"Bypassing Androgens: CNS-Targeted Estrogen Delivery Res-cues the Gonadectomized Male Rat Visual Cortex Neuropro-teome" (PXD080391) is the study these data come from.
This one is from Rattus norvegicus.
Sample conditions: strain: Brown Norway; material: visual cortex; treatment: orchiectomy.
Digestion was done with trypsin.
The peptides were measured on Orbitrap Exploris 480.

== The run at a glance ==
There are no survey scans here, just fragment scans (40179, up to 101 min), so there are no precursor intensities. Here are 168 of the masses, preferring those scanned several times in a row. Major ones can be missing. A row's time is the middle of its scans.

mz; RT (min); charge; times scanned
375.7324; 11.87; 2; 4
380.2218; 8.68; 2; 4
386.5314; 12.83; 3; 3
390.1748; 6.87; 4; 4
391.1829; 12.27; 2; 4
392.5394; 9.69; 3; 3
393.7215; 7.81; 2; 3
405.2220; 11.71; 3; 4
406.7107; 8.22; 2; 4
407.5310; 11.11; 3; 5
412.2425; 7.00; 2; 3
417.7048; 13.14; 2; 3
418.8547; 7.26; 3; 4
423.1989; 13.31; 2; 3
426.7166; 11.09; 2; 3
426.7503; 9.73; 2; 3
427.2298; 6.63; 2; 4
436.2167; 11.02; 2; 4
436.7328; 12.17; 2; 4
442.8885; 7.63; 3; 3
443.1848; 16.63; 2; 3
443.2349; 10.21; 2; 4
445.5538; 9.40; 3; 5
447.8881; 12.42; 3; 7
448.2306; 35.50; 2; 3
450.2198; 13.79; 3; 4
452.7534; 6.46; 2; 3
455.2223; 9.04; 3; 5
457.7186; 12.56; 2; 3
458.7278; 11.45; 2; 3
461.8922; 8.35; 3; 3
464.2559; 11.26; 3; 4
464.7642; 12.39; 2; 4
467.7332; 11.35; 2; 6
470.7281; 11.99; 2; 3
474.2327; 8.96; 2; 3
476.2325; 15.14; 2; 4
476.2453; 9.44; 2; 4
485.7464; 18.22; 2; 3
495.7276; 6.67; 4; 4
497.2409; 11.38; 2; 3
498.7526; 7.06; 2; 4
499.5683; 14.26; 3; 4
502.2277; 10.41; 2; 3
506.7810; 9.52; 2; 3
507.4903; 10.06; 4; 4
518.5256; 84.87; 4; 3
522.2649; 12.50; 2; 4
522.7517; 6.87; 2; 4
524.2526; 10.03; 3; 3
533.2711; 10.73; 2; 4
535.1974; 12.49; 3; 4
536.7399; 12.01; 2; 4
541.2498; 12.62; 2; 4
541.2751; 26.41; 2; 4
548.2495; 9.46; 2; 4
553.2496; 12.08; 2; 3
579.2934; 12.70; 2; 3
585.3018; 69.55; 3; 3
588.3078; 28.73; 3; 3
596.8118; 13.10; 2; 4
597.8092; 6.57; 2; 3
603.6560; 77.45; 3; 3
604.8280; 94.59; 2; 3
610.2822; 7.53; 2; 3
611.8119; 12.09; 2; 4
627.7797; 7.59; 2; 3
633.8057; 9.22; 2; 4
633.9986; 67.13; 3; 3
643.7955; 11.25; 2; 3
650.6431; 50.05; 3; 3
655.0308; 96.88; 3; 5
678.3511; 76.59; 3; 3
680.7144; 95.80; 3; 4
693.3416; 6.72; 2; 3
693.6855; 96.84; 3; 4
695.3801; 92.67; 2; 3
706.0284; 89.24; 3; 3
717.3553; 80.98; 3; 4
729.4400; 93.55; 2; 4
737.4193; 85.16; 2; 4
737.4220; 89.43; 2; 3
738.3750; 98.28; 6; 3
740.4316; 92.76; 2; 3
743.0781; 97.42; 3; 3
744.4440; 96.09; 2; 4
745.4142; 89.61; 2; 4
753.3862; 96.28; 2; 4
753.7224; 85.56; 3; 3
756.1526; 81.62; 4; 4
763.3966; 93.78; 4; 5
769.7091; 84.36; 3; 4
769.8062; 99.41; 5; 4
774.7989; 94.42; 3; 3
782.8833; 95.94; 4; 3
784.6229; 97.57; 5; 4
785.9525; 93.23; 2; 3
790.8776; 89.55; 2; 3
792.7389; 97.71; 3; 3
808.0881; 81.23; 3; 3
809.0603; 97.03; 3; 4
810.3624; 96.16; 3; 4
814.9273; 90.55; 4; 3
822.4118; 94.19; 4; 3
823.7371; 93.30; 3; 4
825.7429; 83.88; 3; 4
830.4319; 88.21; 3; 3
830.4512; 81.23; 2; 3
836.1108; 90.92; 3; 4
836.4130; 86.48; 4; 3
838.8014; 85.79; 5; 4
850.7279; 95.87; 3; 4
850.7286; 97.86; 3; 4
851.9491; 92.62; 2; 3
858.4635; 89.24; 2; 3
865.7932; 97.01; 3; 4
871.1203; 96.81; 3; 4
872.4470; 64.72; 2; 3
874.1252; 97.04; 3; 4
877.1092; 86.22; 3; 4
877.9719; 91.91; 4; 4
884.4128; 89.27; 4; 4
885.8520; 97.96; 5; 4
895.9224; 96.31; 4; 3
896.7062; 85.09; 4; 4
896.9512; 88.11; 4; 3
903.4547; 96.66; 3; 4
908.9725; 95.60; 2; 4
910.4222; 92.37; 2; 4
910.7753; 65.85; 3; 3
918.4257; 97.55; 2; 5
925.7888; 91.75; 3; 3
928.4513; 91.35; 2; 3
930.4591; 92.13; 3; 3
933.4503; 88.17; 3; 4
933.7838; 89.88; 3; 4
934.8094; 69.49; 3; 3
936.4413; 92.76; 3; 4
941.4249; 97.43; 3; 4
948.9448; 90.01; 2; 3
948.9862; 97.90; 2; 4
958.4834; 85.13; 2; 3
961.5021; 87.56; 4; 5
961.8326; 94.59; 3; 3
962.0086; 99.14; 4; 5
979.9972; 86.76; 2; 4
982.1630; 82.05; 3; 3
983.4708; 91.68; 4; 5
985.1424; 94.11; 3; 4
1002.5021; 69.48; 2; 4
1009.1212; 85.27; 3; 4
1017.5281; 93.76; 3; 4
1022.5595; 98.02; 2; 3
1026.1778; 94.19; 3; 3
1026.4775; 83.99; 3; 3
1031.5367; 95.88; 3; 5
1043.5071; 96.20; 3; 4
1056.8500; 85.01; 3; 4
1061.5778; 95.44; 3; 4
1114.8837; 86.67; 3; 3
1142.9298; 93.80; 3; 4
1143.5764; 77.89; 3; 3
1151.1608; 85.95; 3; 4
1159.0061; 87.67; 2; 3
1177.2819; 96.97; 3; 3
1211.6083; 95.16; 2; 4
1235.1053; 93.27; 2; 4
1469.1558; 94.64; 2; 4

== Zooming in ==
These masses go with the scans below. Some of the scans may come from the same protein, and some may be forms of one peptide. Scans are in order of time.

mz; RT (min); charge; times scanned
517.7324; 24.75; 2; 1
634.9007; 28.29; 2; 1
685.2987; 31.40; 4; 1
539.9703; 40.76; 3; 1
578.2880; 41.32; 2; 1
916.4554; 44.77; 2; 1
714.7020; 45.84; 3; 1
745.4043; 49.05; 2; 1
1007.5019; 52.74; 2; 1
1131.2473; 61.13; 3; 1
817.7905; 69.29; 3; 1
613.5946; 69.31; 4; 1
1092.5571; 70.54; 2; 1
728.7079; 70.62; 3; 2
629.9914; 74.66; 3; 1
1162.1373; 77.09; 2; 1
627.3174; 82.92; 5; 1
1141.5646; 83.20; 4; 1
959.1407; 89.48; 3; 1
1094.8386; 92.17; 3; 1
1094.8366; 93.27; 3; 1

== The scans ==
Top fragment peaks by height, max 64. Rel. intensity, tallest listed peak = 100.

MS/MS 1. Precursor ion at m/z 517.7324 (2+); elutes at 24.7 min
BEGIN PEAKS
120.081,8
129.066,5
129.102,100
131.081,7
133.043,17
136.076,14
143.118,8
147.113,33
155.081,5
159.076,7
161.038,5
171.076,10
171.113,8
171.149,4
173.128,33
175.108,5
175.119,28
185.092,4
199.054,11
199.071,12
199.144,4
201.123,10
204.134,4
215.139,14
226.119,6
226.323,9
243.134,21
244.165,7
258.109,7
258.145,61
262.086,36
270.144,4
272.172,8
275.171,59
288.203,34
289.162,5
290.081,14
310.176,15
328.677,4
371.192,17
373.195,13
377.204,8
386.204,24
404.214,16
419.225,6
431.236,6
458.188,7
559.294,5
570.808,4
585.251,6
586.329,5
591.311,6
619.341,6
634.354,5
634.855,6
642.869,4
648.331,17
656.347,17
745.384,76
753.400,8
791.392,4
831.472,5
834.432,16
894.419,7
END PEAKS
Peptide call: C(+57.02)EPGSTDLR
Match confidence: confident
Lower-ranked matches: none close
Protein: SH3-containing GRB2-like protein 3-interacting protein 1 (Sgip1, P0DJJ3)
Peaks accounted for: 133.043: a1, 175.119: y1, 262.086: a2, 288.203: y2, 290.081: b2, 373.195: y7^2, 386.204: y3-NH3, 458.188: int PGSTD, 591.311: y5, 648.331: y6, 745.384: y7

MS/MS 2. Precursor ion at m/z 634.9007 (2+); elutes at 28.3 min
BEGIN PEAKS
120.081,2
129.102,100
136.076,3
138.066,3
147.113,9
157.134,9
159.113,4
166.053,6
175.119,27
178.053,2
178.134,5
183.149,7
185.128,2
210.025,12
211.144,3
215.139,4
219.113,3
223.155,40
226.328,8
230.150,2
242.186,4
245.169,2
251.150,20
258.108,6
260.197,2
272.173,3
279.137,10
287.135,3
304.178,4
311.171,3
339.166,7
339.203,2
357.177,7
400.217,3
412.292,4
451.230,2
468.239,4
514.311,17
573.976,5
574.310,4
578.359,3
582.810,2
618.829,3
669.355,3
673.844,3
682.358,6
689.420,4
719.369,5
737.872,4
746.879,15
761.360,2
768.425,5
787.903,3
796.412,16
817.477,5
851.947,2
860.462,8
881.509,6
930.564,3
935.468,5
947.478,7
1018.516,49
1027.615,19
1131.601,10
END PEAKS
Peptide call: IKPLQSKDVLK
Match confidence: fairly confident
Lower-ranked matches: none close
Protein: SH3-containing GRB2-like protein 3-interacting protein 1 (Sgip1, P0DJJ3)
Peaks accounted for: 129.102: y1-H2O, 147.113: y1, 242.186: b2, 260.197: y2, 514.311: y9^2, 578.359: y10^2, 689.420: y6, 817.477: y7, 930.564: y8, 1027.615: y9
Looks chimeric with: HIAEVSQEVTR [z=2] - 175.119: y1, 251.150: b2, 451.230: b4, 719.369: y6, 947.478: y8, 1018.516: y9, 1131.601: y10

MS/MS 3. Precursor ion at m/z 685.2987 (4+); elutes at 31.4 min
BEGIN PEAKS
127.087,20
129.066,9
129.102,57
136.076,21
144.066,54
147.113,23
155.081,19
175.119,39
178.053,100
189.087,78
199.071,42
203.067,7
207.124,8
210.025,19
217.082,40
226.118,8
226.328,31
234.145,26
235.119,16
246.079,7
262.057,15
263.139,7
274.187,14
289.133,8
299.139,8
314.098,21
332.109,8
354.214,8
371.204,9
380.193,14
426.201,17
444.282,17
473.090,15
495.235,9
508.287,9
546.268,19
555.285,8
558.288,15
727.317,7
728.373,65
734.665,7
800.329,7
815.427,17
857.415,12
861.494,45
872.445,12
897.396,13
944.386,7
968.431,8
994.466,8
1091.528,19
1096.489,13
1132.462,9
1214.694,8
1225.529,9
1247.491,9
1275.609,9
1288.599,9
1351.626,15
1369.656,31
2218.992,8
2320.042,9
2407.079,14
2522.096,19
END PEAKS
Peptide call: DTDSTGSPDRDGMQPSPHEPPYHSK
Match confidence: confident
Lower-ranked matches: none close
Protein: SH3-containing GRB2-like protein 3-interacting protein 1 (Sgip1, P0DJJ3)
Peaks accounted for: 129.102: y1-H2O, 136.076: imm Y, 147.113: y1, 189.087: a2, 199.071: b2-H2O, 217.082: b2, 234.145: y2, 314.098: b3-H2O, 332.109: b3, 371.204: y3, 495.235: int PPYH, 546.268: y9^2, 728.373: y6, 857.415: y7, 994.466: y8, 1091.528: y9, 1275.609: y11, 2218.992: y20, 2320.042: y21, 2407.079: y22, 2522.096: y23

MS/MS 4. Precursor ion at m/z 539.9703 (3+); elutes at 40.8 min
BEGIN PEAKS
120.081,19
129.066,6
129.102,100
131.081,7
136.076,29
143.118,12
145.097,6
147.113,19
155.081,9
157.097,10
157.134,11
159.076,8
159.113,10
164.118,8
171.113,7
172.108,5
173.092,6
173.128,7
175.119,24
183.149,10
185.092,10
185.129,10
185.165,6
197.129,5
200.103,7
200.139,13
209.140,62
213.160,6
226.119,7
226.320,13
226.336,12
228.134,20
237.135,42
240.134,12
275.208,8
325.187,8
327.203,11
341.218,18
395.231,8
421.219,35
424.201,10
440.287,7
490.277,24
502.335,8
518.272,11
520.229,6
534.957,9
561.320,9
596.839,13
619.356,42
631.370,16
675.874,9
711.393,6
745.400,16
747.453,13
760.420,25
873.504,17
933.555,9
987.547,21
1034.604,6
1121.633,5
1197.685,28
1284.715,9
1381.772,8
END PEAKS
Peptide call: HVPSPLNLEEVQKK
Match confidence: confident
Lower-ranked matches: none close
Protein: SH3-containing GRB2-like protein 3-interacting protein 1 (Sgip1, P0DJJ3)
Peaks accounted for: 129.102: y1-H2O, 147.113: y1, 209.140: a2, 237.135: b2, 275.208: y2, 325.187: int PLN, 341.218: int LNL, 395.231: int PSPL, 421.219: b4, 490.277: a5, 502.335: y4, 518.272: b5, 745.400: b7, 760.420: y6, 873.504: y7, 987.547: y8, 1197.685: y10, 1284.715: y11, 1381.772: y12
Looks chimeric with: QAASAASTSVKPIFSR [z=3] - 175.119: y1, 200.103: b2, 619.356: y5, 747.453: y6, 933.555: y8, 1034.604: y9, 1121.633: y10

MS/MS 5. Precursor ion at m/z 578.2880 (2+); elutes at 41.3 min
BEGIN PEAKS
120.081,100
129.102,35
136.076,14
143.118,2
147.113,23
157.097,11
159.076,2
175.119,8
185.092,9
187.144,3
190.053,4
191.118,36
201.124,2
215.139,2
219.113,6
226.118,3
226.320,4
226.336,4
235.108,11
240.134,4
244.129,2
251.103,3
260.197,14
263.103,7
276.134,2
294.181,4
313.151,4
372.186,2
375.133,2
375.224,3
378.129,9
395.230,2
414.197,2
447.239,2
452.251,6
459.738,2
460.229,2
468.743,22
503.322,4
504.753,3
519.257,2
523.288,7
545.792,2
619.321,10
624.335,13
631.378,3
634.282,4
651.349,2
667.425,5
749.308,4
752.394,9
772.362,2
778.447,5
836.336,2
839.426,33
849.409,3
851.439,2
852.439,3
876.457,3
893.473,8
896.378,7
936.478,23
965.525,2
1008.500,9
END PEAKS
Peptide call: FDDFQKDLK
Match confidence: confident
Lower-ranked matches: none close
Protein: Spectrin alpha chain, non-erythrocytic 1 (Sptan1, P16086)
Peaks accounted for: 120.081: imm F, 129.102: y1-H2O, 147.113: y1, 235.108: a2, 260.197: y2, 263.103: b2, 372.186: int QKD, 375.224: y3, 378.129: b3, 447.239: y7^2, 503.322: y4, 504.753: y8^2, 519.257: int DFQK, 631.378: y5, 778.447: y6, 893.473: y7, 896.378: b7, 1008.500: y8

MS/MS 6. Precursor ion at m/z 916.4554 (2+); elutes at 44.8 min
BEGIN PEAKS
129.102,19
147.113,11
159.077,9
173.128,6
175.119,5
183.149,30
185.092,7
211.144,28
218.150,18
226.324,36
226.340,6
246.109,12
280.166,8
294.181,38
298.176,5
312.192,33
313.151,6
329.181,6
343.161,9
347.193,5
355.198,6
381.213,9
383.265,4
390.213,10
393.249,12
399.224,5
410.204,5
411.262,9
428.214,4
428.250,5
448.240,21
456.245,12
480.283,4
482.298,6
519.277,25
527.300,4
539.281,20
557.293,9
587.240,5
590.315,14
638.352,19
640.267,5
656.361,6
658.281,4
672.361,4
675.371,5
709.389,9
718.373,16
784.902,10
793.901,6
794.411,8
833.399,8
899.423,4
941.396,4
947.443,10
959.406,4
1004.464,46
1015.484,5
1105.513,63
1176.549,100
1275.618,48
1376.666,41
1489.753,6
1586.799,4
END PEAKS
Peptide call: TGSPLTVATGNDQAATEAK
Match confidence: confident
Lower-ranked matches: none close
Protein: SH3-containing GRB2-like protein 3-interacting protein 1 (Sgip1, P0DJJ3)
Peaks accounted for: 129.102: y1-H2O, 147.113: y1, 159.077: b2, 183.149: int PL-CO, 185.092: int SP, 211.144: int PL, 218.150: y2, 246.109: b3, 280.166: int SPL-H2O, 294.181: int PLT-H2O, 298.176: int SPL, 312.192: int PLT, 329.181: y3-H2O, 343.161: b4, 347.193: y3, 355.198: int GSPL, 399.224: int SPLT, 411.262: int PLTV, 428.250: a5, 448.240: y4, 456.245: b5, 482.298: int PLTVA, 519.277: y5, 539.281: b6-H2O, 557.293: b6, 590.315: y6, 638.352: b7-H2O, 656.361: b7, 709.389: b8-H2O, 718.373: y7, 784.902: y16-H2O^2, 793.901: y16^2, 833.399: y8, 947.443: y9, 1004.464: y10, 1105.513: y11, 1176.549: y12, 1275.618: y13, 1376.666: y14, 1489.753: y15, 1586.799: y16

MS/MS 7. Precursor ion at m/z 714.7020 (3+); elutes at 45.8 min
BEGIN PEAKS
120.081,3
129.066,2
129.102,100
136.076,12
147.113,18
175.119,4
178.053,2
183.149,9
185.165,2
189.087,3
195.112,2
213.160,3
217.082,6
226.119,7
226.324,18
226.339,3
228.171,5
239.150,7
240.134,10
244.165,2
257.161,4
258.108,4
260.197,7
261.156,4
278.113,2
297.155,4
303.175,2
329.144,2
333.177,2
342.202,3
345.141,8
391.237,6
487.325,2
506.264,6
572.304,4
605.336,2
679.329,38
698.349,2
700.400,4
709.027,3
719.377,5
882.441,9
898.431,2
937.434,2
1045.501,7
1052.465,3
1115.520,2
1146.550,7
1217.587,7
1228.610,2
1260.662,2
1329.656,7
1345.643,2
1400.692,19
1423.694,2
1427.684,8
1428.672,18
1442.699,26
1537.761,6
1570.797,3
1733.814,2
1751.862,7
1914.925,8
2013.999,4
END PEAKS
Peptide call: KVSEQKPQATYYNVDMLK
Match confidence: confident
Lower-ranked matches: none close
Protein: SH3-containing GRB2-like protein 3-interacting protein 1 (Sgip1, P0DJJ3)
Peaks accounted for: 129.102: y1-H2O, 136.076: imm Y, 147.113: y1, 228.171: b2, 260.197: y2, 297.155: int PQA, 329.144: int NVD, 345.141: int SEQ, 391.237: y3, 506.264: y4, 572.304: b5, 605.336: y5, 700.400: b6, 709.027: parent-NH3^3, 719.377: y6, 882.441: y7, 1045.501: y8, 1146.550: y9, 1217.587: y10, 1260.662: b11, 1345.643: y11, 1442.699: y12, 1537.761: b13, 1570.797: y13, 1751.862: b15, 1914.925: y16, 2013.999: y17

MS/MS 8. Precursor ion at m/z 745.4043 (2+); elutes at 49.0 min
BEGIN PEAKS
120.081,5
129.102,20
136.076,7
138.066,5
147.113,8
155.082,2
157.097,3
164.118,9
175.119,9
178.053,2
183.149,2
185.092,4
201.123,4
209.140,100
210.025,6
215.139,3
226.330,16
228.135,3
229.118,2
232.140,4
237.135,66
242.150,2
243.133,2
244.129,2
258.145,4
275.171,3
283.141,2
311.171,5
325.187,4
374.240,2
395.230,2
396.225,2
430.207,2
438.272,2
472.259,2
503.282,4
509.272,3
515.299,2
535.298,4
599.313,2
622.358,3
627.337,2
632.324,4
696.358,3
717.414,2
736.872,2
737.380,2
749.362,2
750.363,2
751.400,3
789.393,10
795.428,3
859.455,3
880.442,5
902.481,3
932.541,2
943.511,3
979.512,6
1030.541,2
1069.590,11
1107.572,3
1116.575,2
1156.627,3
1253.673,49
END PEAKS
Relative to scan 4, this peptide measures about 128.10 Da lighter. Recurring here: that scan's b2 and y1. Shifted by that mass: scan 4's y4 to 374.240 (y3 here), y6 to 632.324 (y5 here), y8 to 859.455 (y7 here), y10 to 1069.590 (y9 here), y11 to 1156.627 (y10 here).
Peptide call: HVPSPLNLEEVQK
Match confidence: confident
Lower-ranked matches: none close
Protein: SH3-containing GRB2-like protein 3-interacting protein 1 (Sgip1, P0DJJ3)
Peaks accounted for: 129.102: y1-H2O, 147.113: y1, 157.097: int PS-CO, 185.092: int PS, 201.123: int EV-CO, 209.140: a2, 215.139: int LE-CO, 228.135: int LN, 229.118: int EV, 237.135: b2, 243.133: int LE, 258.145: y2-NH3, 275.171: y2, 325.187: int PLN, 374.240: y3, 395.230: int PSPL, 438.272: int PLNL, 503.282: y4, 509.272: int PSPLN, 535.298: y9^2, 599.313: b11-H2O^2, 622.358: int PSPLNL, 627.337: y11^2, 632.324: y5, 696.358: int PLNLEE, 859.455: y7, 1069.590: y9, 1116.575: b10, 1156.627: y10, 1253.673: y11

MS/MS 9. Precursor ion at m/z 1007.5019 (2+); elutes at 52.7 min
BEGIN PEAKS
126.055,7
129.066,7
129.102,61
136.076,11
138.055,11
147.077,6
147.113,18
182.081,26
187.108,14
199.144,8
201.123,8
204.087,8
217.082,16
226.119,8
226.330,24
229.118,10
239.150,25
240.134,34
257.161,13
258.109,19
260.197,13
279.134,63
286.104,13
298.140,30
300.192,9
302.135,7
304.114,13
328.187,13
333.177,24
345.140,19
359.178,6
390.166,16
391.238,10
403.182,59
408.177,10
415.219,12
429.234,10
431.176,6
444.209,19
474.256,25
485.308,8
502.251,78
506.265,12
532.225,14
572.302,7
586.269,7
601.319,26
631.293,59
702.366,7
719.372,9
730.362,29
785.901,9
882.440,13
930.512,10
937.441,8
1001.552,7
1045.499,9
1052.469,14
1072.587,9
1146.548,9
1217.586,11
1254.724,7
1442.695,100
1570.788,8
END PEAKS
Against scan 7, the neutral mass is about 128.09 Da lighter. Recurring here: scan 7's y4, y6, y7, y8, y9, y10, y12 and y13. Moved by the same mass: scan 7's b5 to 444.209 (b4 here), b6 to 572.302 (b5 here).
Peptide call: VSEQKPQATYYNVDMLK
Match confidence: confident
Lower-ranked matches: none close
Protein: SH3-containing GRB2-like protein 3-interacting protein 1 (Sgip1, P0DJJ3)
Peaks accounted for: 129.102: y1-H2O, 136.076: imm Y, 147.113: y1, 187.108: b2, 260.197: y2, 298.140: b3-H2O, 345.140: int SEQ, 391.238: y3, 444.209: b4, 506.265: y4, 572.302: b5, 719.372: y6, 785.901: y13^2, 882.440: y7, 1045.499: y8, 1146.548: y9, 1217.586: y10, 1442.695: y12, 1570.788: y13

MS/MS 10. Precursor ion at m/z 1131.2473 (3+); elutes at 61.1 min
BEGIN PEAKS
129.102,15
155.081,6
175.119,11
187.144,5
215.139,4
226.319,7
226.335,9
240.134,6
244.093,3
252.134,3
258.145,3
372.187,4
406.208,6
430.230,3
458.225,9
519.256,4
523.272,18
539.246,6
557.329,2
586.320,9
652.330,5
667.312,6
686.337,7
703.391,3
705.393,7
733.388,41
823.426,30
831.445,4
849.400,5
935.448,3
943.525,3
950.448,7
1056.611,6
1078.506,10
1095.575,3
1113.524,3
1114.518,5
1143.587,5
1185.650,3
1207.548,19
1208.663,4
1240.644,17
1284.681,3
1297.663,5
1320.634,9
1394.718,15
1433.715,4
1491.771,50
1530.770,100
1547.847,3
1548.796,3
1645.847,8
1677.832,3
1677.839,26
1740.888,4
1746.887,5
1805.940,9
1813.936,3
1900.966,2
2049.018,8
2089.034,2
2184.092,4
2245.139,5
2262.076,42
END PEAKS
Peptide call: EKVVTPPAASDIPADSPAPGPPGPPGSAGPPGPPGPR
Match confidence: fairly confident
Lower-ranked matches: none close
Protein: SH3-containing GRB2-like protein 3-interacting protein 1 (Sgip1, P0DJJ3)
Peaks accounted for: 155.081: int PG, 175.119: y1, 240.134: b2-H2O, 252.134: int PGP, 258.145: b2, 406.208: int PGPPG, 539.246: int PPAASD, 557.329: b5, 823.426: y19^2, 831.445: y9, 1095.575: b11, 1143.587: y13, 1208.663: b12, 1240.644: y14, 1297.663: y15, 1394.718: y16, 1491.771: b15, 1530.770: y18-H2O, 1548.796: y18, 1645.847: y19, 1746.887: b18, 1813.936: y21, 1900.966: b20, 2184.092: y25
Looks chimeric with: TLGGEKFPLIEQTYYPNHR [z=2] - 215.139: b2, 458.225: b5, 523.272: y4, 586.320: b6, 686.337: y5, 733.388: b7, 849.400: y6, 943.525: b9, 950.448: y7, 1056.611: b10, 1078.506: y8, 1185.650: b11, 1207.548: y9, 1320.634: y10, 1433.715: y11, 1677.839: y13, 1740.888: b15, 1805.940: y14, 2049.018: y17, 2089.034: b18

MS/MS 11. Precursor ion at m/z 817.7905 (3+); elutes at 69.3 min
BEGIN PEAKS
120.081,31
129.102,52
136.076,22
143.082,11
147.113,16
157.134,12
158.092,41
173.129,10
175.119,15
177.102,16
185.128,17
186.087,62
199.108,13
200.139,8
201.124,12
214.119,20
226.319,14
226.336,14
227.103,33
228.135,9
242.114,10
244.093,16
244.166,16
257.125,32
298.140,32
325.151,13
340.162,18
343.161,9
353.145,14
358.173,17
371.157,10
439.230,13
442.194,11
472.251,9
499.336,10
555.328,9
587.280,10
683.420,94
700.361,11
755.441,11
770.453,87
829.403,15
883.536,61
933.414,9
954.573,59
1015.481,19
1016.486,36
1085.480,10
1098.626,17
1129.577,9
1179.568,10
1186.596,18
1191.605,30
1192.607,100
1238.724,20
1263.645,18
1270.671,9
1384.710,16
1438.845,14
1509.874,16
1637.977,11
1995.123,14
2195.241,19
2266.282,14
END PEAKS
Peptide call: NAATVDELKASIGNIALSPSPVRK
Match confidence: confident
Lower-ranked matches: none close
Protein: SH3-containing GRB2-like protein 3-interacting protein 1 (Sgip1, P0DJJ3)
Peaks accounted for: 129.102: y1-H2O, 143.082: int AA, 147.113: y1, 157.134: int IA-CO, 158.092: a2, 173.129: int TV-CO, 185.128: int IA, 186.087: b2, 200.139: int KA, 201.124: int TV, 228.135: int NI, 257.125: b3, 340.162: b4-H2O, 358.173: b4, 439.230: b5-H2O, 499.336: y4, 683.420: y6, 755.441: y15^2, 770.453: y7, 883.536: y8, 954.573: y9, 1238.724: y12, 1270.671: b13, 1384.710: b14, 1438.845: y14, 1509.874: y15, 1637.977: y16, 1995.123: y19, 2195.241: y21, 2266.282: y22

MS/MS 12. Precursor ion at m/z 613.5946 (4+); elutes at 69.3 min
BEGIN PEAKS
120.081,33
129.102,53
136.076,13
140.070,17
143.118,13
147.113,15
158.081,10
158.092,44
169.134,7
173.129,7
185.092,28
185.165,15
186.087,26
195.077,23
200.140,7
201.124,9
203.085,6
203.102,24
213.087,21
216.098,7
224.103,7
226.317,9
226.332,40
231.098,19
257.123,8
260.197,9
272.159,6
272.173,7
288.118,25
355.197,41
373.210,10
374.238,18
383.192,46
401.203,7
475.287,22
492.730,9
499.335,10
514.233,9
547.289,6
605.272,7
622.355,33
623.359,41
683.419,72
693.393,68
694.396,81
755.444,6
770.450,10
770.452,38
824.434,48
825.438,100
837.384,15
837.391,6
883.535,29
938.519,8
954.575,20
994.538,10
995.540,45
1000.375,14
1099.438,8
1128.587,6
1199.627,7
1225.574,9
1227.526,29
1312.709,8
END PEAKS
Same neutral mass as scan 11, in a different charge state and at about the same time. The peaks in common include scan 11's b3, y1, y4, y6, y7, y8, y9 and y15^2.
Peptide call: NAATVDELKASIGNIALSPSPVRK
Match confidence: fairly confident
Lower-ranked matches: none close
Protein: SH3-containing GRB2-like protein 3-interacting protein 1 (Sgip1, P0DJJ3)
Peaks accounted for: 129.102: y1-H2O, 147.113: y1, 158.092: a2, 186.087: b2, 257.123: b3, 499.335: y4, 683.419: y6, 755.444: y15^2, 770.452: y7, 883.535: y8, 954.575: y9
Looks chimeric with: ETGLMAFTNLK [z=2] - 231.098: b2, 260.197: y2, 288.118: b3, 374.238: y3, 401.203: b4, 475.287: y4, 622.355: y5, 693.393: y6, 824.434: y7, 994.538: y9

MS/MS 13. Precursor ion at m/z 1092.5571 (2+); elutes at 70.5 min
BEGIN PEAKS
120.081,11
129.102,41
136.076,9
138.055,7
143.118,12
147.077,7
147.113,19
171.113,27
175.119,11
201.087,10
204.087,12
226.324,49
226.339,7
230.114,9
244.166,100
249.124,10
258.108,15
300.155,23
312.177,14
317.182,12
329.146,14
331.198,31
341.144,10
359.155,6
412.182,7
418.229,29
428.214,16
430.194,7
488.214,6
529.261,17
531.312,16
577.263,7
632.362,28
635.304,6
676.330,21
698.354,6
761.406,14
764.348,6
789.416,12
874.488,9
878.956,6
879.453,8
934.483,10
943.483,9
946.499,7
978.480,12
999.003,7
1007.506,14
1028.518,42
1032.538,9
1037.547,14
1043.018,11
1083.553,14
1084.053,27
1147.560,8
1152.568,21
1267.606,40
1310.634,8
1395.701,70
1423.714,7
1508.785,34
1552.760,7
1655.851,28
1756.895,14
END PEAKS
Peptide call: VAEQTFIKDDYLETLSSPK
Match confidence: confident
Lower-ranked matches: none close
Protein: SH3-containing GRB2-like protein 3-interacting protein 1 (Sgip1, P0DJJ3)
Peaks accounted for: 120.081: imm F, 129.102: y1-H2O, 136.076: imm Y, 143.118: a2, 147.113: y1, 171.113: b2, 201.087: int AE, 230.114: int QT, 244.166: y2, 249.124: int TF, 258.108: int EQ, 300.155: b3, 329.146: int AEQ, 331.198: y3, 341.144: int EQT-H2O, 359.155: int EQT, 418.229: y4, 428.214: b4, 430.194: int AEQT, 529.261: b5, 531.312: y5, 632.362: y6, 676.330: b6, 698.354: y12^2, 761.406: y7, 789.416: b7, 874.488: y8, 878.956: y15^2, 879.453: y15^2 13C, 1007.506: y17^2, 1032.538: b9, 1037.547: y9, 1043.018: y18^2, 1083.553: parent-H2O^2, 1084.053: parent-NH3^2, 1147.560: b10, 1152.568: y10, 1267.606: y11, 1310.634: b11, 1395.701: y12, 1423.714: b12, 1508.785: y13, 1552.760: b13, 1655.851: y14, 1756.895: y15

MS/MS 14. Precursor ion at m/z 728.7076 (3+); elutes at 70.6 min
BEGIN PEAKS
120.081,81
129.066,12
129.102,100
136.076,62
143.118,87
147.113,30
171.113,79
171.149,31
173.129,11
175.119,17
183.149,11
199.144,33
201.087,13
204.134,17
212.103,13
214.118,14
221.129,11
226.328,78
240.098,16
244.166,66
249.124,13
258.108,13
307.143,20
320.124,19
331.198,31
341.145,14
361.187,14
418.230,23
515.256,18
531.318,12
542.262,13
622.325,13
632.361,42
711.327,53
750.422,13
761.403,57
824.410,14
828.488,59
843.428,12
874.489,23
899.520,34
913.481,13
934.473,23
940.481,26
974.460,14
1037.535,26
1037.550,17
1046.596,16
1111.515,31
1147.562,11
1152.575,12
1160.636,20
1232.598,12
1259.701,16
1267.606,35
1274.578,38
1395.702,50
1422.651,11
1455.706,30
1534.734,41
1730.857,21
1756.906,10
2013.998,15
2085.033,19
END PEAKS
The same neutral mass as scan 13, at another charge and at about the same time. Shared peaks include that scan's y6, y7, y8, y9, y10, y11, y12 and y15.
Peptide call: VAEQTFIKDDYLETLSSPK
Match confidence: confident
Lower-ranked matches: none close
Protein: SH3-containing GRB2-like protein 3-interacting protein 1 (Sgip1, P0DJJ3)
Peaks accounted for: 120.081: imm F, 129.102: y1-H2O, 136.076: imm Y, 143.118: a2, 147.113: y1, 171.113: b2, 201.087: int AE, 221.129: int TF-CO, 240.098: int EQ-H2O, 244.166: y2, 249.124: int TF, 258.108: int EQ, 331.198: y3, 418.230: y4, 531.318: y5, 632.361: y6, 761.403: y7, 874.489: y8, 934.473: y16-NH3^2, 1037.550: y9, 1147.562: b10, 1152.575: y10, 1267.606: y11, 1395.702: y12, 1534.734: b13-H2O, 1756.906: y15, 2013.998: y17, 2085.033: y18
Looks chimeric with: YLRAEPEDHYFLLTEPPLNTPENR [z=4] - 175.119: y1, 515.256: y4, 843.428: y7, 940.481: y8, 974.460: b8, 1037.535: y9, 1111.515: b9, 1274.578: b10

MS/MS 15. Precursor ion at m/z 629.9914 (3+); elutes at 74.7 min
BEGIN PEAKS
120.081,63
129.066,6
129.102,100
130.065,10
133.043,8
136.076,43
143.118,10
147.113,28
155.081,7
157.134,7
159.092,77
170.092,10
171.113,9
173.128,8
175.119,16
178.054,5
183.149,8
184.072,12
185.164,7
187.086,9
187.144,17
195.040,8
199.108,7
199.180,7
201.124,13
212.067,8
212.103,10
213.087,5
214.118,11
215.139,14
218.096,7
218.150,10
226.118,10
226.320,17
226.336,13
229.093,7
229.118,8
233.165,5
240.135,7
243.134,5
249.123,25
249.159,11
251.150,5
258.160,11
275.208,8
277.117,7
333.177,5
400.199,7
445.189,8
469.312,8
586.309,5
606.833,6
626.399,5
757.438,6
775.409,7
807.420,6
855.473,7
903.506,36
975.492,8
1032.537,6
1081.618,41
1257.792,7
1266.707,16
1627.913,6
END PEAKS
Peptide call: EFWVNMPNLMTHLKK
Match confidence: confident
Lower-ranked matches: none close
Protein: SH3-containing GRB2-like protein 3-interacting protein 1 (Sgip1, P0DJJ3)
Peaks accounted for: 120.081: imm F, 129.102: y1-H2O, 147.113: y1, 159.092: imm W, 249.123: a2, 275.208: y2, 277.117: b2, 400.199: int WVN, 445.189: b3-H2O, 606.833: y10^2, 626.399: y5, 757.438: y6, 1081.618: y9

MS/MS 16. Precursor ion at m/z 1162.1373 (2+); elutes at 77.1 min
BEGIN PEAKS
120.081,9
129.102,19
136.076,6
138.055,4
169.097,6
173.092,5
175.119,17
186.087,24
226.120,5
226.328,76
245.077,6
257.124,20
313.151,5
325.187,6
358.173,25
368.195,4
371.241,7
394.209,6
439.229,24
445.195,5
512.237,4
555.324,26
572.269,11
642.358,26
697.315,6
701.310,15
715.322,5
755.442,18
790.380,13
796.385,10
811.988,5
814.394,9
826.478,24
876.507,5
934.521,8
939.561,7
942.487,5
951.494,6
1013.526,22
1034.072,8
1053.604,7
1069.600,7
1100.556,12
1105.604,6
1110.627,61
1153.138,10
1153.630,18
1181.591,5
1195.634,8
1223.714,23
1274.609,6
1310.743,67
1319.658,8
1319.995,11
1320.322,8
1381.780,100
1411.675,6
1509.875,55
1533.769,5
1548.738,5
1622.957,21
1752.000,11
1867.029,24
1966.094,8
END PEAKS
Compared with scan 12, this peptide measures about 128.09 Da lighter. The peaks in common include scan 12's b2 and b3. Moved by the same mass: that scan's y4 to 371.241 (y3 here), y6 to 555.324 (y5 here), y7 to 642.358 (y6 here), y8 to 755.442 (y7 here), y9 to 826.478 (y8 here).
Peptide call: NAATVDELKASIGNIALSPSPVR
Match confidence: confident
Lower-ranked matches: none close
Protein: SH3-containing GRB2-like protein 3-interacting protein 1 (Sgip1, P0DJJ3)
Peaks accounted for: 173.092: int AT, 175.119: y1, 186.087: b2, 245.077: int DE, 257.124: b3, 358.173: b4, 371.241: y3, 439.229: b5-H2O, 445.195: int TVDE, 555.324: y5, 572.269: b6, 642.358: y6, 701.310: b7, 755.442: y7, 796.385: b8-H2O, 811.988: y16^2, 814.394: b8, 826.478: y8, 876.507: y17^2, 939.561: y9, 942.487: b9, 1013.526: b10, 1034.072: y20^2, 1053.604: y10, 1069.600: y21^2, 1100.556: b11, 1110.627: y11, 1153.138: parent-H2O^2, 1153.630: parent-NH3^2, 1195.634: b12-H2O, 1223.714: y12, 1310.743: y13, 1381.780: y14, 1509.875: y15, 1622.957: y16, 1752.000: y17, 1867.029: y18, 1966.094: y19

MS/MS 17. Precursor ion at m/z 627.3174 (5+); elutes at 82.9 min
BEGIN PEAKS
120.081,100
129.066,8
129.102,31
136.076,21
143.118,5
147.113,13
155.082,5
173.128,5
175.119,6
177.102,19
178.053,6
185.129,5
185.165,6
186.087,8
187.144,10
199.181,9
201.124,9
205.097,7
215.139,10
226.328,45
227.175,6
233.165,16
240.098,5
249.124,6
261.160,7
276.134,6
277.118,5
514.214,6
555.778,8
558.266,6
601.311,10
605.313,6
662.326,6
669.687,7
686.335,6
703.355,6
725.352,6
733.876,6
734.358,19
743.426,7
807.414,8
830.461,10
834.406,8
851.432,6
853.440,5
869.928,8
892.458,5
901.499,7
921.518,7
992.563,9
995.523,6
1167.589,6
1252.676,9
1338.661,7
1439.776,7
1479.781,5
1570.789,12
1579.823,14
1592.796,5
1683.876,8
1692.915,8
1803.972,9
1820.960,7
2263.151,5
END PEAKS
Peptide call: AGTFQAFEQFGQQLLAHGHYASPEIKEK
Match confidence: fairly confident
Lower-ranked matches: none close
Protein: Spectrin alpha chain, non-erythrocytic 1 (Sptan1, P16086)
Peaks accounted for: 120.081: imm F, 129.066: b2, 129.102: y1-H2O, 136.076: imm Y, 147.113: y1, 558.266: b6-H2O, 601.311: y10^2, 725.352: y13-NH3^2, 733.876: y13^2, 743.426: y6, 830.461: y7, 901.499: y8, 1579.823: y14, 1692.915: y15, 1820.960: y16, 2263.151: y20-H2O

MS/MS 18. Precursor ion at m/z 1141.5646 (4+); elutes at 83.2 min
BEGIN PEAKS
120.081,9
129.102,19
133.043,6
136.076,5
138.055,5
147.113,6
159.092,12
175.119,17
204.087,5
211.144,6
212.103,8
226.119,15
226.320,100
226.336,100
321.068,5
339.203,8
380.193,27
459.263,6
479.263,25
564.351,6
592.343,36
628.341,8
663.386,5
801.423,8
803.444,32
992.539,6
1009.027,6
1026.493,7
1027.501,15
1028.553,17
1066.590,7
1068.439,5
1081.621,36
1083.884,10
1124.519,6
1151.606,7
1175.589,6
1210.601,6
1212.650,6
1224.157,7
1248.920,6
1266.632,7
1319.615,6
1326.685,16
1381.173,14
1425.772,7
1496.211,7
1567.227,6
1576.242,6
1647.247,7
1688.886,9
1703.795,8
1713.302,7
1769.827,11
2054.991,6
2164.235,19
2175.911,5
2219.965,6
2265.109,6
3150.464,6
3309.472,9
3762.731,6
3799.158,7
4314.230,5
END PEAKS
Peptide call: LEHVLPNPQLLC(+57.02)C(+57.02)DNTQNDANTKEFWVNMPNLMTHLKK
Match confidence: fairly confident
Lower-ranked matches: none close
Protein: SH3-containing GRB2-like protein 3-interacting protein 1 (Sgip1, P0DJJ3)
Peaks accounted for: 120.081: imm F, 129.102: y1-H2O, 133.043: imm C(cam), 147.113: y1, 159.092: imm W, 339.203: int PQL, 380.193: b3, 479.263: b4, 564.351: a5, 592.343: b5, 663.386: int PNPQLL, 803.444: b7, 1028.553: b9, 1081.621: y9, 1151.606: y19^2, 1212.650: y10, 1326.685: y11, 1425.772: y12, 3309.472: y27

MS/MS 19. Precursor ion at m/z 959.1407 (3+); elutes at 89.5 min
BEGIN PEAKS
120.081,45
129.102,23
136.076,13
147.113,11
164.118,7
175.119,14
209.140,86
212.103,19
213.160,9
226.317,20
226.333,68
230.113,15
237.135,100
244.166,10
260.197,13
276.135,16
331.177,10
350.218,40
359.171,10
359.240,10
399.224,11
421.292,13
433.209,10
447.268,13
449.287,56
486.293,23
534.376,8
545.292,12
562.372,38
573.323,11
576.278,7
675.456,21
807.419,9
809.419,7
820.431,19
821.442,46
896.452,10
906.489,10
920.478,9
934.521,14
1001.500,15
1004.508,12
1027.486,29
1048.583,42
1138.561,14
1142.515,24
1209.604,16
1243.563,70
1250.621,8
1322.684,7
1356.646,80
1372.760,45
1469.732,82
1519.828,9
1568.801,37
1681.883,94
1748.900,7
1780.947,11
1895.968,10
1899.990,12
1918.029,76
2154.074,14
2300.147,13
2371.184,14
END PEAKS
Relative to scan 17, this peptide measures about 257.15 Da lighter. Recurring here: scan 17's y1. Shifted by that mass: that scan's y7 to 573.323 (y5 here), y14 to 1322.684 (y12 here).
Peptide call: AGTFQAFEQFGQQLLAHGHYASPEIK
Match confidence: confident
Lower-ranked matches: none close
Protein: Spectrin alpha chain, non-erythrocytic 1 (Sptan1, P16086)
Peaks accounted for: 120.081: imm F, 129.102: y1-H2O, 136.076: imm Y, 147.113: y1, 212.103: b3-H2O, 230.113: b3, 260.197: y2, 359.171: b4-H2O, 486.293: y4, 573.323: y5, 576.278: b6, 807.419: y7, 1001.500: y9, 1138.561: y10, 1209.604: y11, 1322.684: y12, 1356.646: b25-NH3^2, 1748.900: y16, 1895.968: y17, 2300.147: y20, 2371.184: y21
Looks chimeric with: HVLVILTDMSSYAEALR [z=2] - 175.119: y1, 237.135: b2, 350.218: b3, 359.240: y3, 449.287: b4, 562.372: b5, 675.456: b6, 809.419: y7, 896.452: y8, 1027.486: y9, 1142.515: y10, 1243.563: y11, 1469.732: y13, 1568.801: y14, 1681.883: y15, 1780.947: y16

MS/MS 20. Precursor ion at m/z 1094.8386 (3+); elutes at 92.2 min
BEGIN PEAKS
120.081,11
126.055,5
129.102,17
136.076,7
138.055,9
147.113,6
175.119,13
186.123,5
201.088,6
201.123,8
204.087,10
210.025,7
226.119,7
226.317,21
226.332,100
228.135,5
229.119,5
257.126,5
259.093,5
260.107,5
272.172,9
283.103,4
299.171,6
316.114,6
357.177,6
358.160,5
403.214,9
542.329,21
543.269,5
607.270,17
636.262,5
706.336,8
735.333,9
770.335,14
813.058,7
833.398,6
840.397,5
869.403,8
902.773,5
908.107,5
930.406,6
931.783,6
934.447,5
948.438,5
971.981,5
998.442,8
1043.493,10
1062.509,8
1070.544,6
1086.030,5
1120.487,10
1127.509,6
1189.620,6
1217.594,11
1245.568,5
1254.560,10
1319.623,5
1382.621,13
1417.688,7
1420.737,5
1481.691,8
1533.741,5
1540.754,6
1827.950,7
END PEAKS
Peptide call: VAEDLESEGLMAEEVQAVQQQEVYGM(+15.99)MPR
Match confidence: fairly confident
Lower-ranked matches: none close
Protein: Spectrin alpha chain, non-erythrocytic 1 (Sptan1, P16086)
Peaks accounted for: 136.076: imm Y, 175.119: y1, 272.172: y2, 299.171: int VQA, 316.114: int AED, 357.177: int EVQ, 358.160: int EDL, 403.214: y3, 543.269: y5-CH4SO, 607.270: y5, 706.336: y6-CH4SO, 770.335: y6, 869.403: y7, 930.406: b9, 934.447: y8-CH4SO, 998.442: y8, 1043.493: b10, 1062.509: y9-CH4SO, 1245.568: b12, 1254.560: y10, 1382.621: y11, 1417.688: y12-CH4SO, 1481.691: y12

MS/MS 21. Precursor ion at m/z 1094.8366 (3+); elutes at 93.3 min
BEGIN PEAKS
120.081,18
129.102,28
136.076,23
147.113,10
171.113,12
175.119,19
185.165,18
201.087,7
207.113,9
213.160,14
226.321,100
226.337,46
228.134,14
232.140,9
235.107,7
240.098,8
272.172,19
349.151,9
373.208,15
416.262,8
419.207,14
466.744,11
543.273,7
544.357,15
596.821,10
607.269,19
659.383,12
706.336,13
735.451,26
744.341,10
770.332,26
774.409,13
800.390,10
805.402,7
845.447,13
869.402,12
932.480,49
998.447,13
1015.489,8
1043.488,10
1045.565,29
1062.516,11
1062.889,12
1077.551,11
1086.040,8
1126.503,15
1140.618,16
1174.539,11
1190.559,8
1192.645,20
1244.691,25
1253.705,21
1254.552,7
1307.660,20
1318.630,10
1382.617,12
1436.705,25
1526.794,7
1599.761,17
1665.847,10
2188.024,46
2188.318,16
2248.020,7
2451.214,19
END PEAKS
Same precursor as scan 20. A modification may sit on another residue here, which would move the fragments between the two sites. The peaks in common include scan 20's y1, y2, y5, y6, y7, y8, y10 and y11.
Peptide call: VAEDLESEGLMAEEVQAVQQQEVYGMM(+15.99)PR
Match confidence: fairly confident
Lower-ranked matches: VAEDLESEGLMAEEVQAVQQQEVYGM(+15.99)MPR (doubtful)
These differ only in where the modification sits.
Protein: Spectrin alpha chain, non-erythrocytic 1 (Sptan1, P16086)
Fragments explained for the leading candidate: 136.076: imm Y, 171.113: b2, 175.119: y1, 272.172: y2, 419.207: y3, 543.273: y5-CH4SO, 607.269: y5, 706.336: y6-CH4SO, 744.341: b7, 770.332: y6, 805.402: y7-CH4SO, 869.402: y7, 998.447: y8, 1015.489: a10, 1043.488: b10, 1126.503: y9, 1174.539: b11, 1190.559: y10-CH4SO, 1254.552: y10, 1382.617: y11

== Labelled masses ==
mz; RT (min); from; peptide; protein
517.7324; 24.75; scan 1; C(+57.02)EPGSTDLR; Sgip1
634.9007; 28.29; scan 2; IKPLQSKDVLK; Sgip1
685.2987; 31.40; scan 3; DTDSTGSPDRDGMQPSPHEPPYHSK; Sgip1
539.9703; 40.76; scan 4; HVPSPLNLEEVQKK; Sgip1
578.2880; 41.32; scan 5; FDDFQKDLK; Sptan1
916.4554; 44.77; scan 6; TGSPLTVATGNDQAATEAK; Sgip1
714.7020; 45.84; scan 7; KVSEQKPQATYYNVDMLK; Sgip1
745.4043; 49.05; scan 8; HVPSPLNLEEVQK; Sgip1
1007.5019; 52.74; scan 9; VSEQKPQATYYNVDMLK; Sgip1
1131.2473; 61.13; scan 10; EKVVTPPAASDIPADSPAPGPPGPPGSAGPPGPPGPR; Sgip1
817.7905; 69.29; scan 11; NAATVDELKASIGNIALSPSPVRK; Sgip1
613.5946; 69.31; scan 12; NAATVDELKASIGNIALSPSPVRK; Sgip1
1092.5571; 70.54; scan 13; VAEQTFIKDDYLETLSSPK; Sgip1
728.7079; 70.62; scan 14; VAEQTFIKDDYLETLSSPK; Sgip1
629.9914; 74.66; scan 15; EFWVNMPNLMTHLKK; Sgip1
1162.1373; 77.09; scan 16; NAATVDELKASIGNIALSPSPVR; Sgip1
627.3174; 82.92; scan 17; AGTFQAFEQFGQQLLAHGHYASPEIKEK; Sptan1
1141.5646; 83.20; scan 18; LEHVLPNPQLLC(+57.02)C(+57.02)DNTQNDANTKEFWVNMPNLMTHLKK; Sgip1
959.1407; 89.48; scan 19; AGTFQAFEQFGQQLLAHGHYASPEIK; Sptan1
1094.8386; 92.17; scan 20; VAEDLESEGLMAEEVQAVQQQEVYGM(+15.99)MPR; Sptan1
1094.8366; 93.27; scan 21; VAEDLESEGLMAEEVQAVQQQEVYGMM(+15.99)PR (site uncertain); Sptan1

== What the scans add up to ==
- Scans 1, 2, 3, 4, 6, 7, 8, 9, 10, 11, 12, 13, 14, 15, 16 and 18: 14 peptides of SH3-containing GRB2-like protein 3-interacting protein 1 (Sgip1, P0DJJ3). These scans cover residues 21-45, 121-155, 263-281, 331-400, 620-674 and 695-703 of its 827 residues.
- Scans 5, 17, 19, 20 and 21: 4 peptides of Spectrin alpha chain, non-erythrocytic 1 (Sptan1, P16086). These scans cover residues 1133-1141, 1153-1181 and 1392-1419 of its 2472 residues.